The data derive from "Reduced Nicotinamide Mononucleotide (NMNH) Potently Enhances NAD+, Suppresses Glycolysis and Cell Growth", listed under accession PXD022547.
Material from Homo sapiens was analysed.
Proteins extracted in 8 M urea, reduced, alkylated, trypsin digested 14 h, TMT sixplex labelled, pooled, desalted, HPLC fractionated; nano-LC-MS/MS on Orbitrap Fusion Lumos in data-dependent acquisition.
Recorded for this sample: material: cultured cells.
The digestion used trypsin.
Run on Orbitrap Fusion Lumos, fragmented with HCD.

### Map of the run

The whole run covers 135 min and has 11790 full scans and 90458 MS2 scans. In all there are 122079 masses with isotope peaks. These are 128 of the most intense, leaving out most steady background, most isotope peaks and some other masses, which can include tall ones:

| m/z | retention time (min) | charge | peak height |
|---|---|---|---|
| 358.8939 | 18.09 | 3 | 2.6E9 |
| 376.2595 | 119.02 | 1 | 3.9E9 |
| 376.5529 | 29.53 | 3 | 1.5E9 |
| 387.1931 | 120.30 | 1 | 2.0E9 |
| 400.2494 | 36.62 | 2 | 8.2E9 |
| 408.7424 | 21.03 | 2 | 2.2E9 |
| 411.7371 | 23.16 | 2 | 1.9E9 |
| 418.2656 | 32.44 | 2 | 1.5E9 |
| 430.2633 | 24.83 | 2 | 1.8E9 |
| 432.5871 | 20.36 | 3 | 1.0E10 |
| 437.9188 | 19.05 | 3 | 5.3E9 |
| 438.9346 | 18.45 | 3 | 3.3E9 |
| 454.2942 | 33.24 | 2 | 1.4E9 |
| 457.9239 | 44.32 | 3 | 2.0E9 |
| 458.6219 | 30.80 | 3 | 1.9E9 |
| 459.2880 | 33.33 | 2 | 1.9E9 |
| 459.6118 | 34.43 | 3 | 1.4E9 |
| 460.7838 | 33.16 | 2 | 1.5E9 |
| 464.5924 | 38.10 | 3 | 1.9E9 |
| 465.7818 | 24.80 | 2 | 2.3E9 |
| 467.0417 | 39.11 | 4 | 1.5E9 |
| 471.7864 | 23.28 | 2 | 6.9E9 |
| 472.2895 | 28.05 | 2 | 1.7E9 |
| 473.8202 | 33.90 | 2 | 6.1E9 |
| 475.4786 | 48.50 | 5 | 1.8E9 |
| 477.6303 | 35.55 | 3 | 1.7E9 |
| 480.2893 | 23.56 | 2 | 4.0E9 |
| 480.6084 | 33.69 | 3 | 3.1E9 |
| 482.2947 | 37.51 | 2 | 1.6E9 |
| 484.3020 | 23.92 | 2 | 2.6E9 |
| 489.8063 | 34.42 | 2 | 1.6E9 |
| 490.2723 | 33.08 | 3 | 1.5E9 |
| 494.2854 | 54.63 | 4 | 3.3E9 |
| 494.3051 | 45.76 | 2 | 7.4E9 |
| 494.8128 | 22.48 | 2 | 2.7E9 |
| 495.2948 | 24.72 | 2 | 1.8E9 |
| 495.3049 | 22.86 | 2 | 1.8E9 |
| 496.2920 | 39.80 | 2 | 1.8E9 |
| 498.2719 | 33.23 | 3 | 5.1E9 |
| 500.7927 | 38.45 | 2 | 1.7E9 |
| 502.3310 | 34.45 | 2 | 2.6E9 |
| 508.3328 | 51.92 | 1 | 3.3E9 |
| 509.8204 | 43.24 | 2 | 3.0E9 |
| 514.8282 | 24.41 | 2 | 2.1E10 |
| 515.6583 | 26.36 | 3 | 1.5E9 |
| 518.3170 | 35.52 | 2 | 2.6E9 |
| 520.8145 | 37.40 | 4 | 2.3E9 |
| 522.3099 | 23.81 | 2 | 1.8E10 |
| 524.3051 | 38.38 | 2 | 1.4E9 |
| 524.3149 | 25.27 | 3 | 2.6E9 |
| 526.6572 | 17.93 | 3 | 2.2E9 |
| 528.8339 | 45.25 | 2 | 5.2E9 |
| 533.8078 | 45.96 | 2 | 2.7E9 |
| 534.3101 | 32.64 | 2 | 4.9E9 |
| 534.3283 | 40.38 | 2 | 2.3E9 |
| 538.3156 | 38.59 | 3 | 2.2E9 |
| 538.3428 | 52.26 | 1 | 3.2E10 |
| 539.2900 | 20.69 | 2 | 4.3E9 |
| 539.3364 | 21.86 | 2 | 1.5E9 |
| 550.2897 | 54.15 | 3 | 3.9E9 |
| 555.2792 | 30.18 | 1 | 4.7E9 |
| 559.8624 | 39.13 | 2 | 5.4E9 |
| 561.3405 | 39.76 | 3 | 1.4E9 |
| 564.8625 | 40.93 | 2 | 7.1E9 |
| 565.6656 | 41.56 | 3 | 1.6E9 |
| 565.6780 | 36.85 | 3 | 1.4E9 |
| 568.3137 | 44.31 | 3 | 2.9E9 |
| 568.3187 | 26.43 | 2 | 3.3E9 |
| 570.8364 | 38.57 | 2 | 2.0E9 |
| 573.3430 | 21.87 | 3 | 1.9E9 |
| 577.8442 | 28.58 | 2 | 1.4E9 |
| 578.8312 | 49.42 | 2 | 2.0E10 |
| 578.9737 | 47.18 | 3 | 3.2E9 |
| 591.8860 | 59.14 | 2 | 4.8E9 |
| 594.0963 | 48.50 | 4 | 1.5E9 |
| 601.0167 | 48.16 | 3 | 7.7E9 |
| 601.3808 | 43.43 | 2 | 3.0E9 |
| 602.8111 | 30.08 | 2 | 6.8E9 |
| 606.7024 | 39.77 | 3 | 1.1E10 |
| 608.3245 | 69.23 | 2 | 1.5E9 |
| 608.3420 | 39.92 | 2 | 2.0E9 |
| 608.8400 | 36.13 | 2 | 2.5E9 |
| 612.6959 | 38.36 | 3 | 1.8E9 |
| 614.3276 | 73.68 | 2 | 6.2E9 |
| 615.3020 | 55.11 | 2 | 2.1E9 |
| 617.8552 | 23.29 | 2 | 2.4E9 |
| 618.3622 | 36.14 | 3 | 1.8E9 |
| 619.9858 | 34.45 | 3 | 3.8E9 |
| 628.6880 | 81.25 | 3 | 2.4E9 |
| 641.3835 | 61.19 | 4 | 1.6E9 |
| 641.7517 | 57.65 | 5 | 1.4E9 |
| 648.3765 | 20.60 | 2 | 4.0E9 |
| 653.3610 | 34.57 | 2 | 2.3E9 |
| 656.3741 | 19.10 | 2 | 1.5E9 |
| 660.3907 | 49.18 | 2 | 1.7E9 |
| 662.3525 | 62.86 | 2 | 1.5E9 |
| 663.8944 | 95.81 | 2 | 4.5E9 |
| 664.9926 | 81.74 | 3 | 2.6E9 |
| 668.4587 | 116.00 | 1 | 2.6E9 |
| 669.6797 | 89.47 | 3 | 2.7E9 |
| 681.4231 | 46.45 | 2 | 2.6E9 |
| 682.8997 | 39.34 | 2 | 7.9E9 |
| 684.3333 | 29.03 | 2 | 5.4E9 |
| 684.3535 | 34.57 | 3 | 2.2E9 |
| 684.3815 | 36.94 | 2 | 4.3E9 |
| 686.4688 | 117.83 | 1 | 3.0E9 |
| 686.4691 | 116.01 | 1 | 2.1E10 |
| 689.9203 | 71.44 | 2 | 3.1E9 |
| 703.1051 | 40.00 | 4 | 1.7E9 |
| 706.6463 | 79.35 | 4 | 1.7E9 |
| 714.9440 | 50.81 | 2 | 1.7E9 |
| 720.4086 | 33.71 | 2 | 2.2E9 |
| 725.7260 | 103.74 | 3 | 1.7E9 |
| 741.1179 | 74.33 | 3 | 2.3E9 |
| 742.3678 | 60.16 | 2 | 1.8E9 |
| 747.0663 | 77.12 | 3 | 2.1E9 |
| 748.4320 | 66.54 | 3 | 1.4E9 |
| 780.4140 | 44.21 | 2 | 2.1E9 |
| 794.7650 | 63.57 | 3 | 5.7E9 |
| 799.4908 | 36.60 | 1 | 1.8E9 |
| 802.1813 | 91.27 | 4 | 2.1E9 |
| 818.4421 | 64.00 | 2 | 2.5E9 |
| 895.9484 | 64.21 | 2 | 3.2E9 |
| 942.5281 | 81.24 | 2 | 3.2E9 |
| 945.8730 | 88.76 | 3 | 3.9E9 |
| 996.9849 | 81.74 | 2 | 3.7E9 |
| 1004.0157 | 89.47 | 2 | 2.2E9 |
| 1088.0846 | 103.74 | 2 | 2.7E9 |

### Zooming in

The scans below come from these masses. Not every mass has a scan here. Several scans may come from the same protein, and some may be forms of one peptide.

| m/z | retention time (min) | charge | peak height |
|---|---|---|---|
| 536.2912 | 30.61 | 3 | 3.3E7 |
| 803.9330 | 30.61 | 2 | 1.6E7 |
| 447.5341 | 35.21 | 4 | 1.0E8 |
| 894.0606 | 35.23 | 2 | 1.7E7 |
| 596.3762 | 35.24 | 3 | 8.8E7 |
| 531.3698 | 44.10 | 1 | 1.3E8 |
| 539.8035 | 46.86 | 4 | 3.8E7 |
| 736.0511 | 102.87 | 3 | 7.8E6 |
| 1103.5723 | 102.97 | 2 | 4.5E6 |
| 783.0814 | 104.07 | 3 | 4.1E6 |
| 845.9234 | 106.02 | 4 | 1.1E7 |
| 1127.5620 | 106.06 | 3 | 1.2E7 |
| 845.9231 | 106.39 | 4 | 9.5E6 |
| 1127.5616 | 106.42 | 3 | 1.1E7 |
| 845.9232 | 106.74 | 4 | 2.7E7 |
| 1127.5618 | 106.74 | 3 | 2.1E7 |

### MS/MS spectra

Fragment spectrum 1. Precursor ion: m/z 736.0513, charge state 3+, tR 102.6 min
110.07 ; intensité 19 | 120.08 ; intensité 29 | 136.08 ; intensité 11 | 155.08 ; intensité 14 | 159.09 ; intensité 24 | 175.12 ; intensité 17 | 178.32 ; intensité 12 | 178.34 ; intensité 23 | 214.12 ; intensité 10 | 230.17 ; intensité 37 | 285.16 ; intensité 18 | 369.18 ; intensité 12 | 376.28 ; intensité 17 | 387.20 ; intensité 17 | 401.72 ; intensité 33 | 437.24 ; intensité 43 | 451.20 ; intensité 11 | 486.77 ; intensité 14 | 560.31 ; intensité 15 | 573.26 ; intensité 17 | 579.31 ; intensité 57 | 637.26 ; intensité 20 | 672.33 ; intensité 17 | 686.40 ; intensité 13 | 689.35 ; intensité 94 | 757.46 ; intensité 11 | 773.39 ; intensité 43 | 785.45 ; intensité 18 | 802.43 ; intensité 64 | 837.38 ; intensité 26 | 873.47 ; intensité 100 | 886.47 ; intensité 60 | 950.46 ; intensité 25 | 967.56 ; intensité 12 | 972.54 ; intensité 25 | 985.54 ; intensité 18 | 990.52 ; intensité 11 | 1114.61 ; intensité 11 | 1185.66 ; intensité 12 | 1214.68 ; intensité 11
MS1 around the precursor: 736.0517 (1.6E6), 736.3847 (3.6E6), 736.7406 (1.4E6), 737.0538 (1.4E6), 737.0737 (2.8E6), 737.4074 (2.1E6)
Annotated peaks:
y1 175.12
intact tag 230.17
internal AVN 285.16
y3-CH4SO 387.20
y3 451.20
b3 560.31
y5-CH4SO 573.26
y5 637.26
y6-CH4SO 672.33
b4 689.35
b5 802.43
y7 837.38
b6 873.47
y8 950.46
b7 972.54
Top candidate: (tmt)-QMAEIAVNAVLTVADM(ox)ER
Chance of being right: 99%
Other possibilities: none

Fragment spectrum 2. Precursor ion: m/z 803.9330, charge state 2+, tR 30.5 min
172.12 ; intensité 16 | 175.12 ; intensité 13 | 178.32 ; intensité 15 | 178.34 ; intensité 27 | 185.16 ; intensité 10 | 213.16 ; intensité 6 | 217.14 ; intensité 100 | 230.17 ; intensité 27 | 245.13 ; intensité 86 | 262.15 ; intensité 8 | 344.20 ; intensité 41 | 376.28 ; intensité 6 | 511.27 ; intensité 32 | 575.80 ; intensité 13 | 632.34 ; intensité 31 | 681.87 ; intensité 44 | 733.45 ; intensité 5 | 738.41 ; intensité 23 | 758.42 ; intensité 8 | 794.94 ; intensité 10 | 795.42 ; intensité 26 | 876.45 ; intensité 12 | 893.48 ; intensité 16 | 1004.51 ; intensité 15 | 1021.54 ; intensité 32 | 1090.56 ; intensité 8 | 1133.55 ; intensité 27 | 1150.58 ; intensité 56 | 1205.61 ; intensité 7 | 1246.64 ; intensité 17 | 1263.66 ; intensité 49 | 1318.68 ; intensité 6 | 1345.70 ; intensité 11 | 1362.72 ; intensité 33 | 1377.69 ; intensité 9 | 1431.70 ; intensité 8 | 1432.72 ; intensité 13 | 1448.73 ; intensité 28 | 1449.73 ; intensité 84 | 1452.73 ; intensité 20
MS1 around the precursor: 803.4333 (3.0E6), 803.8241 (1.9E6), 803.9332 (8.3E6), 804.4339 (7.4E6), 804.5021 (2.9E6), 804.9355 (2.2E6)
Annotated peaks:
y1 175.12
internal LV-CO 185.16
internal LV 213.16
a2 217.14
intact tag 230.17
b2 245.13
y2 262.15
b3 344.20
y6^2+ 511.27
y7^2+ 575.80
y8^2+ 632.34
y9^2+ 681.87
y4 733.45
y10^2+ 738.41
precursor-H2O^2+ 794.94
precursor-NH3^2+ 795.42
y5-NH3 876.45
y5 893.48
y6-NH3 1004.51
y6 1021.54
y7-NH3 1133.55
y7 1150.58
y8-NH3 1246.64
y8 1263.66
b9 1345.70
y9 1362.72
Top candidate: MLVIEQC(cam)K(tmt)NSR
Chance of being right: 99%
Other possibilities: none

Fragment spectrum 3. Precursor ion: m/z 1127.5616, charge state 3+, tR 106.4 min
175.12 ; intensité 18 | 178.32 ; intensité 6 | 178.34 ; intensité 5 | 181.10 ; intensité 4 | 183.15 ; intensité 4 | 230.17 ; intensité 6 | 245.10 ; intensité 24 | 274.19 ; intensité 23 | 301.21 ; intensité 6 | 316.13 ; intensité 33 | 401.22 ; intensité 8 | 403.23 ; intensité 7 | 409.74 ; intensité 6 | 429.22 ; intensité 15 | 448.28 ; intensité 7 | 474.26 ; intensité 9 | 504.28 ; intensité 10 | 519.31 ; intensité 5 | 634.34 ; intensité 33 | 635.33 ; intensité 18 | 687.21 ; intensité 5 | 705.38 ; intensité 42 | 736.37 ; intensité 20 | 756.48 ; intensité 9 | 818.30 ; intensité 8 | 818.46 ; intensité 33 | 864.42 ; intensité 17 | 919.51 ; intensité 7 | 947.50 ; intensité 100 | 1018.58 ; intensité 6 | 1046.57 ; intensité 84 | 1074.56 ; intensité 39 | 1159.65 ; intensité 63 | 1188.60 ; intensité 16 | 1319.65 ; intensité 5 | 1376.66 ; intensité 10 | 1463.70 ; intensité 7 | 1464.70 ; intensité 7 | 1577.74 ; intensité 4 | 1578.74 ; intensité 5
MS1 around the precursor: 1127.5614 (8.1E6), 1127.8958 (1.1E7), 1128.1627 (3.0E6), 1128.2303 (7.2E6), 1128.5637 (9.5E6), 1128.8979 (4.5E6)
Annotated peaks:
y1 175.12
intact tag 230.17
internal PM(ox) 245.10
y2 274.19
b1 301.21
internal PM(ox)A 316.13
y3 403.23
internal IPM(ox)A 429.22
b2 448.28
y4 504.28
b3 519.31
b4 634.34
b5 705.38
y6 736.37
b6 818.46
y7 864.42
a7 919.51
b7 947.50
a8 1018.58
b8 1046.57
y9 1074.56
b9 1159.65
y10 1188.60
y11 1319.65
y12 1376.66
y13 1463.70
y13 13C 1464.70
y14 1577.74
y14 13C 1578.74
Top candidate: (tmt)-AFADALEVIPM(ox)ALSENSGMNPIQTMTEVR
Chance of being right: 99%
Other possibilities: none

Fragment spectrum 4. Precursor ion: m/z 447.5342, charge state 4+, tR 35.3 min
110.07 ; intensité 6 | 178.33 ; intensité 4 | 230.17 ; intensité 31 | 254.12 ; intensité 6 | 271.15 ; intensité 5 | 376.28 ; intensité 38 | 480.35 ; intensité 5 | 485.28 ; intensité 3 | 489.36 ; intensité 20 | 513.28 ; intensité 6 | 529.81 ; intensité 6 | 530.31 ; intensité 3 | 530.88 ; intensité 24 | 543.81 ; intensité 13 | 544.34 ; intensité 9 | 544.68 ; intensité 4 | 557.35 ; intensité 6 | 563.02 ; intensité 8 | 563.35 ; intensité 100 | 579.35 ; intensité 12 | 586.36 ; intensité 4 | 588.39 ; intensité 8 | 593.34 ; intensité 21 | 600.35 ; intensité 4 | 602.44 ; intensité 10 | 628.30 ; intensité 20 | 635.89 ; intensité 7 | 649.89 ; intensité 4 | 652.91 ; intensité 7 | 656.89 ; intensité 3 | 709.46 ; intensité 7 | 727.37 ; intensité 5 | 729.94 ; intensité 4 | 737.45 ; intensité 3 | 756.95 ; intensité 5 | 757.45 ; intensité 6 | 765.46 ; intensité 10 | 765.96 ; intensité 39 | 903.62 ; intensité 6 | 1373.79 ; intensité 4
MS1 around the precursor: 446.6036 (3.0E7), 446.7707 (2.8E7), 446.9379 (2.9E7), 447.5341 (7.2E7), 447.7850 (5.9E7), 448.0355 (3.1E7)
Annotated peaks:
intact tag 230.17
internal GGR 271.15
y1 376.28
y4^2+ 480.35
y2 489.36
y5^2+ 530.88
y11^3+ 563.35
y6^2+ 588.39
b9^2+ 593.34
y3 602.44
b10^2+ 649.89
y7^2+ 652.91
y8^2+ 709.46
b7 727.37
Top candidate: VGGRLEDTK(tmt)LIK(tmt)
Chance of being right: 99%
Other possibilities: none

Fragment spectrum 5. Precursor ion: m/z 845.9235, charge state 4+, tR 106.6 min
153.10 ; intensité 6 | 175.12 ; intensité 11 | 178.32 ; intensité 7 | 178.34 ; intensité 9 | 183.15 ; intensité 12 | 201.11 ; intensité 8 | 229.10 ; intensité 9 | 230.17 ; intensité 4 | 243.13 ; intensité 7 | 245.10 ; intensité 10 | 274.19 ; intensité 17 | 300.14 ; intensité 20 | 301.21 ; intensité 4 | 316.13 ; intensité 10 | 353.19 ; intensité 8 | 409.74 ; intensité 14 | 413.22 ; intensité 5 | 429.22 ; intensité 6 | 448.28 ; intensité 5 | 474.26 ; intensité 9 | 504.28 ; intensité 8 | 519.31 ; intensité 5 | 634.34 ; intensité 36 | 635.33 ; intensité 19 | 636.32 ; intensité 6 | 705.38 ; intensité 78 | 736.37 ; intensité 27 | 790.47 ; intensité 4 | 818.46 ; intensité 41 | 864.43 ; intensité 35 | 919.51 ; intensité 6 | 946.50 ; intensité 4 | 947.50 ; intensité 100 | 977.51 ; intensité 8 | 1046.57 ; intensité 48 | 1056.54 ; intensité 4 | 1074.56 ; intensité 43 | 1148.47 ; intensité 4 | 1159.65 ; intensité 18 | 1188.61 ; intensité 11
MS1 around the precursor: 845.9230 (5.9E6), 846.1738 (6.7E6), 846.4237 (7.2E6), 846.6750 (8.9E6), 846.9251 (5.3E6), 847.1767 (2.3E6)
Same neutral mass as scan 3, at another charge and at about the same time. A modification may sit on another residue here, which would move the fragments between the two sites. The peaks in common include that scan's b9, y1, y2, y4, y6, y7, y9 and y10.
Annotated peaks:
y1 175.12
internal PM-CO 201.11
internal PM 229.10
intact tag 230.17
internal LE 243.13
y2 274.19
internal PMA 300.14
b1 301.21
internal IPMA 413.22
b2 448.28
y4 504.28
b3 519.31
b4 634.34
b5 705.38
y6 736.37
a6 790.47
b6 818.46
y7 864.43
a7 919.51
b7 947.50
y8 977.51
b8 1046.57
y9 1074.56
b9 1159.65
y10 1188.61
Top candidate: (tmt)-AFADALEVIPMALSENSGM(ox)NPIQTMTEVR
Chance of being right: 55%
Other possibilities: (tmt)-AFADALEVIPM(ox)ALSENSGMNPIQTMTEVR - 45%
Same sequence; the site is what is uncertain.

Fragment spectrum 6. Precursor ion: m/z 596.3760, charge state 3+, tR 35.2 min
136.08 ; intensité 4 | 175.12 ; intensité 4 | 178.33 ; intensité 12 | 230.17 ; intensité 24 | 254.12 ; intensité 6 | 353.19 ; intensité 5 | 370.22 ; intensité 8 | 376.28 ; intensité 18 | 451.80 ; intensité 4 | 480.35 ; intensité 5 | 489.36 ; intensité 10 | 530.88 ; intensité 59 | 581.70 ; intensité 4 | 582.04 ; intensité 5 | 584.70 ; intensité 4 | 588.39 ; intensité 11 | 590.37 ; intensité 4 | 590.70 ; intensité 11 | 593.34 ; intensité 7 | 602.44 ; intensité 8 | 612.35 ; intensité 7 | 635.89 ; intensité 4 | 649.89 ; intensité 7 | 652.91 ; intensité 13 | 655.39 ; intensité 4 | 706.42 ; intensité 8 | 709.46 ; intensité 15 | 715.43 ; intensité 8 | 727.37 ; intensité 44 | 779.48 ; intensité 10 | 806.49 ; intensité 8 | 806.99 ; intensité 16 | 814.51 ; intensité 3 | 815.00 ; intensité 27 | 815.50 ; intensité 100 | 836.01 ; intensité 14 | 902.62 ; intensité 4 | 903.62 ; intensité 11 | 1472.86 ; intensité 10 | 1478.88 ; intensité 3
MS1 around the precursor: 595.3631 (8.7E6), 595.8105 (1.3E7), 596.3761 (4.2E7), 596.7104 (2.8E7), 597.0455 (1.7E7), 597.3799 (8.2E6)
Same neutral mass as scan 4, in a different charge state and at about the same time. Recurring here: scan 4's y1, y2, y3, y4^2+, y5^2+, y6^2+, y7^2+ and y8^2+.
Annotated peaks:
intact tag 230.17
b4-NH3 353.19
b4 370.22
y1 376.28
y4^2+ 480.35
y2 489.36
y5^2+ 530.88
y6^2+ 588.39
precursor-H2O^3+ 590.37
precursor-NH3^3+ 590.70
b9^2+ 593.34
y3 602.44
b6 612.35
b10^2+ 649.89
y7^2+ 652.91
b11^2+ 706.42
y8^2+ 709.46
b7 727.37
y11-NH3^2+ 836.01
Top candidate: VGGRLEDTK(tmt)LIK(tmt)
Chance of being right: 99%
Other possibilities: none

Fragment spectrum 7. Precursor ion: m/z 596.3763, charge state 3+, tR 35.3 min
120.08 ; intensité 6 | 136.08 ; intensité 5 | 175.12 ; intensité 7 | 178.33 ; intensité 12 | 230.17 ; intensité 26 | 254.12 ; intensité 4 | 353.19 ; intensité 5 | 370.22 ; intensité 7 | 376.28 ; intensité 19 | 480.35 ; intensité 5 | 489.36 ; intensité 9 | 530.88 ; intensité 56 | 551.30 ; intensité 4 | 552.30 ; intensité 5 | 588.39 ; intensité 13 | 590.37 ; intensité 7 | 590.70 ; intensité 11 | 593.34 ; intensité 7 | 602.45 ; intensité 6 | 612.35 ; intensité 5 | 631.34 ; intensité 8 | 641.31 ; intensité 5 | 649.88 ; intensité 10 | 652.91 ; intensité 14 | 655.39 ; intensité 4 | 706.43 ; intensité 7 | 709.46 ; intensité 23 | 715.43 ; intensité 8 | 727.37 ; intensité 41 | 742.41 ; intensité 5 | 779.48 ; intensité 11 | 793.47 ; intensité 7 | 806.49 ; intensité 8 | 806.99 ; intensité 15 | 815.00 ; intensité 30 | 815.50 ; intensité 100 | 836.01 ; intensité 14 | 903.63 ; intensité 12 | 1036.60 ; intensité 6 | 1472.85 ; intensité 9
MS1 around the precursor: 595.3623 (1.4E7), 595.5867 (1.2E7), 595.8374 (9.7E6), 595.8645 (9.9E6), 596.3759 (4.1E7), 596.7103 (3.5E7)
The same neutral mass as scan 4, in a different charge state and at about the same time. The peaks in common include that scan's y1, y2, y3, y4^2+, y5^2+, y6^2+, y7^2+ and y8^2+.
Annotated peaks:
intact tag 230.17
b4-NH3 353.19
b4 370.22
y1 376.28
y4^2+ 480.35
y2 489.36
y5^2+ 530.88
y6^2+ 588.39
precursor-H2O^3+ 590.37
precursor-NH3^3+ 590.70
b9^2+ 593.34
y3 602.45
b6 612.35
b10^2+ 649.88
y7^2+ 652.91
b11^2+ 706.43
y8^2+ 709.46
b7 727.37
y11-NH3^2+ 836.01
Top candidate: VGGRLEDTK(tmt)LIK(tmt)
Chance of being right: 99%
Other possibilities: none

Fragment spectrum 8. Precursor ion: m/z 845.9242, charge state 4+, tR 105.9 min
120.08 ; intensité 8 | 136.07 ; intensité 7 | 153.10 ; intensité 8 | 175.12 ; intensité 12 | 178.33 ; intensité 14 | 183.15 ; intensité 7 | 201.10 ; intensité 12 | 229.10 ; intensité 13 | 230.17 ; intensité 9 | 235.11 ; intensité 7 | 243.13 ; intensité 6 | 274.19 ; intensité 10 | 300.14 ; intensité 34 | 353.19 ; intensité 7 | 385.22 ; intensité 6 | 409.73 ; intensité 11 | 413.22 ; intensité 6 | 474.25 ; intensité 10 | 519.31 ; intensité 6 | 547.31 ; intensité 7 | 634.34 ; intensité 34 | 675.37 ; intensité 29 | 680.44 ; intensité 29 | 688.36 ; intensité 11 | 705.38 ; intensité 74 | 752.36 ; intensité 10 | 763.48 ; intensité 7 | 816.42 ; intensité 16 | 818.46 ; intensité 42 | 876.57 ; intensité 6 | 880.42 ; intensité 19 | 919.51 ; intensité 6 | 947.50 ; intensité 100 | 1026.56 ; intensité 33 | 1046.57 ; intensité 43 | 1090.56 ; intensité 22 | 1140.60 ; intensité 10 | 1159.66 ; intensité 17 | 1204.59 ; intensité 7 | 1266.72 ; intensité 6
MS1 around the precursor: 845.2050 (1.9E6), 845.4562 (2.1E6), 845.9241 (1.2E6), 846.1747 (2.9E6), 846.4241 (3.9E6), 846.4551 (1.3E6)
Same neutral mass as scan 3, in a different charge state and at about the same time. A modification may sit on another residue here, which would move the fragments between the two sites. The peaks in common include scan 3's b4, b5, b6, b7, b8, b9, y1 and y2.
Annotated peaks:
F immonium 120.08
y1 175.12
internal PM-CO 201.10
internal PM 229.10
intact tag 230.17
internal LE 243.13
y2 274.19
internal PMA 300.14
y3-H2O 385.22
internal IPMA 413.22
b3 519.31
b4 634.34
y6-CH4SO 688.36
b5 705.38
y6 752.36
y7-CH4SO 816.42
b6 818.46
y7 880.42
a7 919.51
b7 947.50
y9-CH4SO 1026.56
b8 1046.57
y9 1090.56
y10-CH4SO 1140.60
b9 1159.66
y10 1204.59
Top candidate: (tmt)-AFADALEVIPMALSENSGMNPIQTM(ox)TEVR
Chance of being right: 90%
Other possibilities: none

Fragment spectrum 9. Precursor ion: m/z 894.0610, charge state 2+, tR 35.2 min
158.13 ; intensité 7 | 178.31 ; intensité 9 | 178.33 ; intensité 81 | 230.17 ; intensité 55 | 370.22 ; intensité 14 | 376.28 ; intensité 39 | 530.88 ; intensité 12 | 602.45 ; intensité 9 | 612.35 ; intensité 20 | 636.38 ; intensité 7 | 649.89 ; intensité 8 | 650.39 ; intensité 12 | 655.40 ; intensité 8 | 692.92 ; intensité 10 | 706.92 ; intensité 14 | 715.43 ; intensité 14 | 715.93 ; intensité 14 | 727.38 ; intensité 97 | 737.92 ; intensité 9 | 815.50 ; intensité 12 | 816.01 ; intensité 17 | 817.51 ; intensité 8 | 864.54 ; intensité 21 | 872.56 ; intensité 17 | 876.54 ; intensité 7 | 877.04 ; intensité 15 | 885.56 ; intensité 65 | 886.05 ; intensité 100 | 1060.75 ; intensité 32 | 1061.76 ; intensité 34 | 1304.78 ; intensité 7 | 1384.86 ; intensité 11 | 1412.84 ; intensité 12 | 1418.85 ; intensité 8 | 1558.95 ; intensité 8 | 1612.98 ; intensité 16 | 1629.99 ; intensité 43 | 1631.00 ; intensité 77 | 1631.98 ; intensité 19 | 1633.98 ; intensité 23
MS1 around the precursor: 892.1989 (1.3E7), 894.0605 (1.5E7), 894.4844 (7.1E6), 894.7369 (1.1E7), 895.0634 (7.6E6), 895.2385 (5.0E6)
The same neutral mass as scan 4, at another charge and at about the same time. The peaks in common include that scan's b7, b10^2+, y1 and y3.
Annotated peaks:
intact tag 230.17
b4 370.22
y1 376.28
y3 602.45
b6 612.35
b10^2+ 649.89
b10^2+ 13C 650.39
b7 727.38
precursor-NH3^2+ 885.56
precursor-NH3^2+ 13C 886.05
y5 1060.75
y5 13C 1061.76
Top candidate: VGGRLEDTK(tmt)LIK(tmt)
Chance of being right: 99%
Other possibilities: none

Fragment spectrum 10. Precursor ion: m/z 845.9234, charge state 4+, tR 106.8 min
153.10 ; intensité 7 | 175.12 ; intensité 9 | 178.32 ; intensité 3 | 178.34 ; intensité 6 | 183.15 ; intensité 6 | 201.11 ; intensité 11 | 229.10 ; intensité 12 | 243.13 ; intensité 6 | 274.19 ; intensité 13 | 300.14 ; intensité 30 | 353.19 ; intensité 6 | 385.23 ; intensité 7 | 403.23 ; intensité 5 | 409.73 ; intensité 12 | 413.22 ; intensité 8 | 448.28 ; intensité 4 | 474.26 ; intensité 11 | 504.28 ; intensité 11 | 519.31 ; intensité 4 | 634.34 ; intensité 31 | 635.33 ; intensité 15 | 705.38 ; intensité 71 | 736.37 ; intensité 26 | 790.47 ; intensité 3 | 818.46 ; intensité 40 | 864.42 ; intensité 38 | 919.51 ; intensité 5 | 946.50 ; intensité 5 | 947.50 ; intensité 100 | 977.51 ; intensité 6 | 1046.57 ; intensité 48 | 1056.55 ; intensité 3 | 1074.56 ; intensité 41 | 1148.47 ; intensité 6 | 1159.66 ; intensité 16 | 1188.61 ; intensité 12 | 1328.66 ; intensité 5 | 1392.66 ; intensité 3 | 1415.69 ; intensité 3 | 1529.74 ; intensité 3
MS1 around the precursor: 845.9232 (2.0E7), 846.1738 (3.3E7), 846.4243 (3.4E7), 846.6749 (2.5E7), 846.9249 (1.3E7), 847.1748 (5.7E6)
Same neutral mass as scan 3, at another charge and at about the same time. A modification may sit on another residue here, which would move the fragments between the two sites. The peaks in common include that scan's y1, y2, y3, y4, y6, y7, y9 and y10.
Annotated peaks:
y1 175.12
internal PM-CO 201.11
internal PM 229.10
internal LE 243.13
y2 274.19
internal PMA 300.14
y3 403.23
internal IPMA 413.22
b2 448.28
y4 504.28
b3 519.31
b4 634.34
b5 705.38
y6 736.37
a6 790.47
b6 818.46
y7 864.42
a7 919.51
b7 947.50
y8 977.51
b8 1046.57
y9-H2O 1056.55
y9 1074.56
b9 1159.66
y10 1188.61
y12-CH4SO 1328.66
y12 1392.66
y13-CH4SO 1415.69
y14-CH4SO 1529.74
Top candidate: (tmt)-AFADALEVIPMALSENSGM(ox)NPIQTMTEVR
Chance of being right: 85%
Other possibilities: (tmt)-AFADALEVIPM(ox)ALSENSGMNPIQTMTEVR - 15%
Same sequence; the site is what is uncertain.

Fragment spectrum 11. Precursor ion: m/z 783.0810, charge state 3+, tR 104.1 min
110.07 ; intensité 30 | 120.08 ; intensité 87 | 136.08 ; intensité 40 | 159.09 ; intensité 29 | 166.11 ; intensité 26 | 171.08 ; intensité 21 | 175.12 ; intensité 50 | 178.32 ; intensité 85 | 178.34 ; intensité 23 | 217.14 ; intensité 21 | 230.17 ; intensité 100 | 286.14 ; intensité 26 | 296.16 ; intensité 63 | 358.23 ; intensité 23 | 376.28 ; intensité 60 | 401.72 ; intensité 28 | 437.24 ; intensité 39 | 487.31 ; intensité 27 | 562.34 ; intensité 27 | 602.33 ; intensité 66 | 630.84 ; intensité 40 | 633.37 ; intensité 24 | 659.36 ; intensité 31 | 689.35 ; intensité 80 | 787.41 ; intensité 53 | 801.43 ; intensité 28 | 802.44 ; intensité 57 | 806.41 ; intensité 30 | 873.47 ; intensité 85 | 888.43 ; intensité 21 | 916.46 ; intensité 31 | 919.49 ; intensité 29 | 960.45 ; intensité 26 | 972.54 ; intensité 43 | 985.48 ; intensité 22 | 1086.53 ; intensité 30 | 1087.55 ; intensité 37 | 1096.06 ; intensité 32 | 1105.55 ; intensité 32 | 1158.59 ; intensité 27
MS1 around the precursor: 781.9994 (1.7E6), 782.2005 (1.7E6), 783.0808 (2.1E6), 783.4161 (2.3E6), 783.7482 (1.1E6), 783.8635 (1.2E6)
Compared with scan 1, the neutral mass is about 141.09 Da heavier. The peaks in common include that scan's b4, b5, b6, b7 and y1.
Annotated peaks:
y2^2+ 166.11
y1 175.12
intact tag 230.17
internal AVN(deam) 286.14
y4^2+ 296.16
b1 358.23
y11^2+ 630.84
b4 689.35
b5 802.44
b6 873.47
y8-NH3 960.45
b7 972.54
b8 1087.55
b9 1158.59
Top candidate: (tmt)-QMAEIAVN(deam)AVLTVADMERR
Chance of being right: 99%
Other possibilities: none

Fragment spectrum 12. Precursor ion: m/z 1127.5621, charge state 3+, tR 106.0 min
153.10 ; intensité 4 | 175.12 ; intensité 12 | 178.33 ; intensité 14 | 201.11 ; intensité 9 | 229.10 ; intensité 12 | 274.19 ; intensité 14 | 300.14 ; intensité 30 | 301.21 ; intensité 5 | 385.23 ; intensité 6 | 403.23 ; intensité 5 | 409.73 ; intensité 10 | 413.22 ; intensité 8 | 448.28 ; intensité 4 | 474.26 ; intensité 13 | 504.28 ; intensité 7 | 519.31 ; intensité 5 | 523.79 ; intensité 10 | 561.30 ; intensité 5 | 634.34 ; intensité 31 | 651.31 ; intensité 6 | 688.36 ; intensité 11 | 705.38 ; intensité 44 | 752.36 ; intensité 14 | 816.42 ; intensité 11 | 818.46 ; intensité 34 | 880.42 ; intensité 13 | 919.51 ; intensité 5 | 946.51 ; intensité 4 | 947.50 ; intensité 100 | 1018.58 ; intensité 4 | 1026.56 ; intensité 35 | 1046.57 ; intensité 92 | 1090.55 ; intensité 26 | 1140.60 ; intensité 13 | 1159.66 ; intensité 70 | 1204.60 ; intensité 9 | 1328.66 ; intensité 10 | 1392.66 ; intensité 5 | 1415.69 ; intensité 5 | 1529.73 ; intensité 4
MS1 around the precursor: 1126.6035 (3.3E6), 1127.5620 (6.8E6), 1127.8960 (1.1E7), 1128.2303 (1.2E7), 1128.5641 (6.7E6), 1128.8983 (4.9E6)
The same neutral mass as scan 10, at another charge. A modification may sit on another residue here, which would move the fragments between the two sites. Shared peaks include scan 10's b7, b8, b9, y1, y2, y3, y4 and y12.
Annotated peaks:
y1 175.12
internal PM-CO 201.11
internal PM 229.10
y2 274.19
internal PMA 300.14
b1 301.21
y3 403.23
internal IPMA 413.22
b2 448.28
y4 504.28
b3 519.31
b4 634.34
y5 651.31
y6-CH4SO 688.36
b5 705.38
y6 752.36
y7-CH4SO 816.42
b6 818.46
y7 880.42
a7 919.51
b7 947.50
a8 1018.58
y9-CH4SO 1026.56
b8 1046.57
y9 1090.55
y10-CH4SO 1140.60
b9 1159.66
y10 1204.60
y12-CH4SO 1328.66
y12 1392.66
y13-CH4SO 1415.69
y14-CH4SO 1529.73
Top candidate: (tmt)-AFADALEVIPMALSENSGMNPIQTM(ox)TEVR
Chance of being right: 99%
Other possibilities: none

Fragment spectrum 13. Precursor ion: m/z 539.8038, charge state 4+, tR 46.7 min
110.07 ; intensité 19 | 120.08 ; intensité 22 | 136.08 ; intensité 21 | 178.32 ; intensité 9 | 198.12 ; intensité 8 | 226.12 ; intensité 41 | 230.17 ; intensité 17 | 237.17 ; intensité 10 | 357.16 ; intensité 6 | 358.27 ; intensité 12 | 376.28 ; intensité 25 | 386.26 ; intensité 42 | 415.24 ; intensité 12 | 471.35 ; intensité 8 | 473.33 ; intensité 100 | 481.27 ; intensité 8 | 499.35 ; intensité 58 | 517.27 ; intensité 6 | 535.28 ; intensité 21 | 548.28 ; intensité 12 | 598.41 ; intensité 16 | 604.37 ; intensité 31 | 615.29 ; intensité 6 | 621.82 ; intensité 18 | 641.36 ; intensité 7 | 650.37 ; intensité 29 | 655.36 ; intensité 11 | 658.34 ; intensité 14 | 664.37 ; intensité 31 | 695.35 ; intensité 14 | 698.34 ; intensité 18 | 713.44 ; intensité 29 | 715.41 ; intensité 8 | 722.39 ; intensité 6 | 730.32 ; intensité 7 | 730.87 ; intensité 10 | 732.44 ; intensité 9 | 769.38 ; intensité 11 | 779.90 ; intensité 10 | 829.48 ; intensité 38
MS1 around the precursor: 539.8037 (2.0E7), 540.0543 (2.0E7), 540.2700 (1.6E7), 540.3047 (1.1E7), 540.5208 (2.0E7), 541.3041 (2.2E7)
Annotated peaks:
H immonium 110.07
F immonium 120.08
internal PQ-CO 198.12
internal PQ 226.12
intact tag 230.17
y2^2+ 237.17
internal PQM 357.16
y1-H2O 358.27
y1 376.28
y5^2+ 415.24
y2 473.33
y3 604.37
b10-H2O^2+ 655.36
y9^2+ 658.34
b10^2+ 664.37
y4-NH3 715.41
y5 829.48
Top candidate: GVIVDK(tmt)DFSHPQMPK(tmt)
Chance of being right: 90%
Other possibilities: none

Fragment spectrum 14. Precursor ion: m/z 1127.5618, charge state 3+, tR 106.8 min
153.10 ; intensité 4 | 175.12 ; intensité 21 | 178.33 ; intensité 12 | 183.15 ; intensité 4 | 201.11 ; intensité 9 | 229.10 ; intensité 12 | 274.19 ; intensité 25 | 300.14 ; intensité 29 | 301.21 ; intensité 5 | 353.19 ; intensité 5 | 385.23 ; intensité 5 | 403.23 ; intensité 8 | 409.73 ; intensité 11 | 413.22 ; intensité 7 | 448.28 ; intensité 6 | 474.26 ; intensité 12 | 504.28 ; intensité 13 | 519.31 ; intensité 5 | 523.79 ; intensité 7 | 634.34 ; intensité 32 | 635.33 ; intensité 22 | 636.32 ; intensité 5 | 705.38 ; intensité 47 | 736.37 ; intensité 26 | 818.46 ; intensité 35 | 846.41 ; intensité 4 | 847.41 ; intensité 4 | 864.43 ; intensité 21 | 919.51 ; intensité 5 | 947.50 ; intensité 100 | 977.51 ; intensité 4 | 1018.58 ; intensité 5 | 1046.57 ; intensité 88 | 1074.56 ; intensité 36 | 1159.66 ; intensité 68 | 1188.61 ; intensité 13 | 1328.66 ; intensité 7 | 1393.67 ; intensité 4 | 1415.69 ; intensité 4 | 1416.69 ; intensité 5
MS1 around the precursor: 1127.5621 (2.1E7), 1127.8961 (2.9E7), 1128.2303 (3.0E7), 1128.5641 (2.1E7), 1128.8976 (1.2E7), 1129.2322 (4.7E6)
The same precursor as scan 3 and at about the same time. The peaks in common include scan 3's y1, y2, y3, y4, y6, y7, y9 and y10.
Annotated peaks:
y1 175.12
y2 274.19
b1 301.21
y3 403.23
b2 448.28
y4 504.28
b3 519.31
b4 634.34
b5 705.38
y6 736.37
b6 818.46
y7-H2O 846.41
y7-NH3 847.41
y7 864.43
a7 919.51
b7 947.50
y8 977.51
a8 1018.58
b8 1046.57
y9 1074.56
b9 1159.66
y10 1188.61
Top candidate: (tmt)-AFADALEVIPM(ox)ALSENSGMNPIQTMTEVR
Chance of being right: 60%
Other possibilities: (tmt)-AFADALEVIPMALSENSGM(ox)NPIQTMTEVR - 40%
Same sequence; the site is what is uncertain.

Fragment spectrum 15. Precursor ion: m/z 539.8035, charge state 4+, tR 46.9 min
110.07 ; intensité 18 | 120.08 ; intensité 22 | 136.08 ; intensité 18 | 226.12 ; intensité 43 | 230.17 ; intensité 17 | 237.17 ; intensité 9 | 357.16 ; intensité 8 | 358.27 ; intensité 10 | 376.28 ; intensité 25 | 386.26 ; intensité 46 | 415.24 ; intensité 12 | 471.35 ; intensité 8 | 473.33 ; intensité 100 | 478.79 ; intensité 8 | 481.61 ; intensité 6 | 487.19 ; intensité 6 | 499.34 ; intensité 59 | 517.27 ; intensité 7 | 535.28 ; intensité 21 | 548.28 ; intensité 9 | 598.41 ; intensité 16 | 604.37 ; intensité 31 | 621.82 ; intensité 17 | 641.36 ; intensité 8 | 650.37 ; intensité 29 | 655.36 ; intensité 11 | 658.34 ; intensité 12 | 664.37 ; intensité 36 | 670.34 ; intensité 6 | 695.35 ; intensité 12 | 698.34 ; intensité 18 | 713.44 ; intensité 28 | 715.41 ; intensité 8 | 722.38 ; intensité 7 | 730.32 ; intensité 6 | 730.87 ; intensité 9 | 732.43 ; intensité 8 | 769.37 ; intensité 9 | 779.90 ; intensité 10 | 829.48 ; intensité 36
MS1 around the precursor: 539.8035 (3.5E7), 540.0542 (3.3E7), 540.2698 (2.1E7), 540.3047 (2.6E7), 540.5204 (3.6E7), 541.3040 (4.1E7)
The same precursor as scan 13 and at about the same time. Shared peaks include that scan's b10^2+, y1, y2, y2^2+, y3, y5, y5^2+ and y9^2+.
Annotated peaks:
H immonium 110.07
F immonium 120.08
internal PQ 226.12
intact tag 230.17
y2^2+ 237.17
internal PQM 357.16
y1-H2O 358.27
y1 376.28
y5^2+ 415.24
y2 473.33
b7^2+ 478.79
internal DFSH 487.19
y3 604.37
b10-H2O^2+ 655.36
y9^2+ 658.34
b10^2+ 664.37
y4-NH3 715.41
y4 732.43
y5 829.48
Top candidate: GVIVDK(tmt)DFSHPQMPK(tmt)
Chance of being right: 99%
Other possibilities: none

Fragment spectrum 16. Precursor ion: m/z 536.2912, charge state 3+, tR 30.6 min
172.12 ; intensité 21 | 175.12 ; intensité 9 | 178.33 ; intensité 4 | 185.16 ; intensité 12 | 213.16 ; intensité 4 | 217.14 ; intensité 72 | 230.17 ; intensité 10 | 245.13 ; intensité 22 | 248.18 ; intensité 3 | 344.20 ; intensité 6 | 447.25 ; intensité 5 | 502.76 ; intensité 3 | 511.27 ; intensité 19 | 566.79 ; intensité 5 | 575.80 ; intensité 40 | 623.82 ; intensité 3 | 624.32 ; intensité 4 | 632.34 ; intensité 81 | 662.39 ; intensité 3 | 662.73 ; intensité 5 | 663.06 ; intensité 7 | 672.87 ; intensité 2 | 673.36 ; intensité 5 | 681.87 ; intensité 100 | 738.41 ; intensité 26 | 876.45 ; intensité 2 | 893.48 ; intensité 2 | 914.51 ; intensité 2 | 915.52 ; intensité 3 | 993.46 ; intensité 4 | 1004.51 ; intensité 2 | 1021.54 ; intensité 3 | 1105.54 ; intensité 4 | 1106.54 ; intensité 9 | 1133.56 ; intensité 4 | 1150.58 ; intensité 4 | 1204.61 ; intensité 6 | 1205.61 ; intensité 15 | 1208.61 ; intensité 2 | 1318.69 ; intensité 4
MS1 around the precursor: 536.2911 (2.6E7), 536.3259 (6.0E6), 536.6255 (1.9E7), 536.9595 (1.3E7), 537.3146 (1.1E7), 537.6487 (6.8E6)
Same neutral mass as scan 2, at another charge and at about the same time. The peaks in common include that scan's y5, y6, y6^2+, y7, y7^2+, y8^2+, y9^2+ and y10^2+.
Annotated peaks:
y1 175.12
internal LV-CO 185.16
internal LV 213.16
a2 217.14
intact tag 230.17
b2 245.13
b3 344.20
y5^2+ 447.25
y6-NH3^2+ 502.76
y6^2+ 511.27
y7-H2O^2+ 566.79
y7^2+ 575.80
y8-NH3^2+ 623.82
y8^2+ 632.34
y9-H2O^2+ 672.87
b9^2+ 673.36
y9^2+ 681.87
y10^2+ 738.41
y5-NH3 876.45
y5 893.48
y6-NH3 1004.51
y6 1021.54
y7-NH3 1133.56
y7 1150.58
Top candidate: MLVIEQC(cam)K(tmt)NSR
Chance of being right: 99%
Other possibilities: none

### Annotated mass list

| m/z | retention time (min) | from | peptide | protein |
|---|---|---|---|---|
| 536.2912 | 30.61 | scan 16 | MLVIEQC(cam)K(tmt)NSR | CCT5 |
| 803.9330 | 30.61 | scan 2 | MLVIEQC(cam)K(tmt)NSR | CCT5 |
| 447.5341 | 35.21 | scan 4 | VGGRLEDTK(tmt)LIK(tmt) | CCT5 |
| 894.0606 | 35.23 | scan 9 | VGGRLEDTK(tmt)LIK(tmt) | CCT5 |
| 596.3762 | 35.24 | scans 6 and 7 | VGGRLEDTK(tmt)LIK(tmt) | CCT5 |
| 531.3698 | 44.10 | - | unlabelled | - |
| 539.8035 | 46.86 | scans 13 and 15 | GVIVDK(tmt)DFSHPQMPK(tmt) | CCT5 |
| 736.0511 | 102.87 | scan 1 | (tmt)-QMAEIAVNAVLTVADM(ox)ER | CCT5 |
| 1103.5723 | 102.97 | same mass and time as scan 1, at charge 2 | (tmt)-QMAEIAVNAVLTVADM(ox)ER | CCT5 |
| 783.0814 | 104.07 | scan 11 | (tmt)-QMAEIAVN(deam)AVLTVADMERR | CCT5 |
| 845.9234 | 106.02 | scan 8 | (tmt)-AFADALEVIPMALSENSGMNPIQTM(ox)TEVR | CCT5 |
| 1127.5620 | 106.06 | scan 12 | (tmt)-AFADALEVIPMALSENSGMNPIQTM(ox)TEVR | CCT5 |
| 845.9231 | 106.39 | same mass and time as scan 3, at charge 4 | (tmt)-AFADALEVIPM(ox)ALSENSGMNPIQTMTEVR | CCT5 |
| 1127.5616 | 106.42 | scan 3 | (tmt)-AFADALEVIPM(ox)ALSENSGMNPIQTMTEVR | CCT5 |
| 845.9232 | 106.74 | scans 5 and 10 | (tmt)-AFADALEVIPMALSENSGM(ox)NPIQTMTEVR (site uncertain) | CCT5 |
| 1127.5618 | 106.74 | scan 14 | (tmt)-AFADALEVIPM(ox)ALSENSGMNPIQTMTEVR (site uncertain) | CCT5 |

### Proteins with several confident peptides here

- Scans 1, 2, 3, 4, 5, 6, 7, 8, 9, 10, 11, 12, 13, 14, 15 and 16: 6 peptides of T-complex protein 1 subunit epsilon (CCT5, P48643). These scans cover residues 184-202, 215-241, 371-381 and 450-478 of its 541 residues.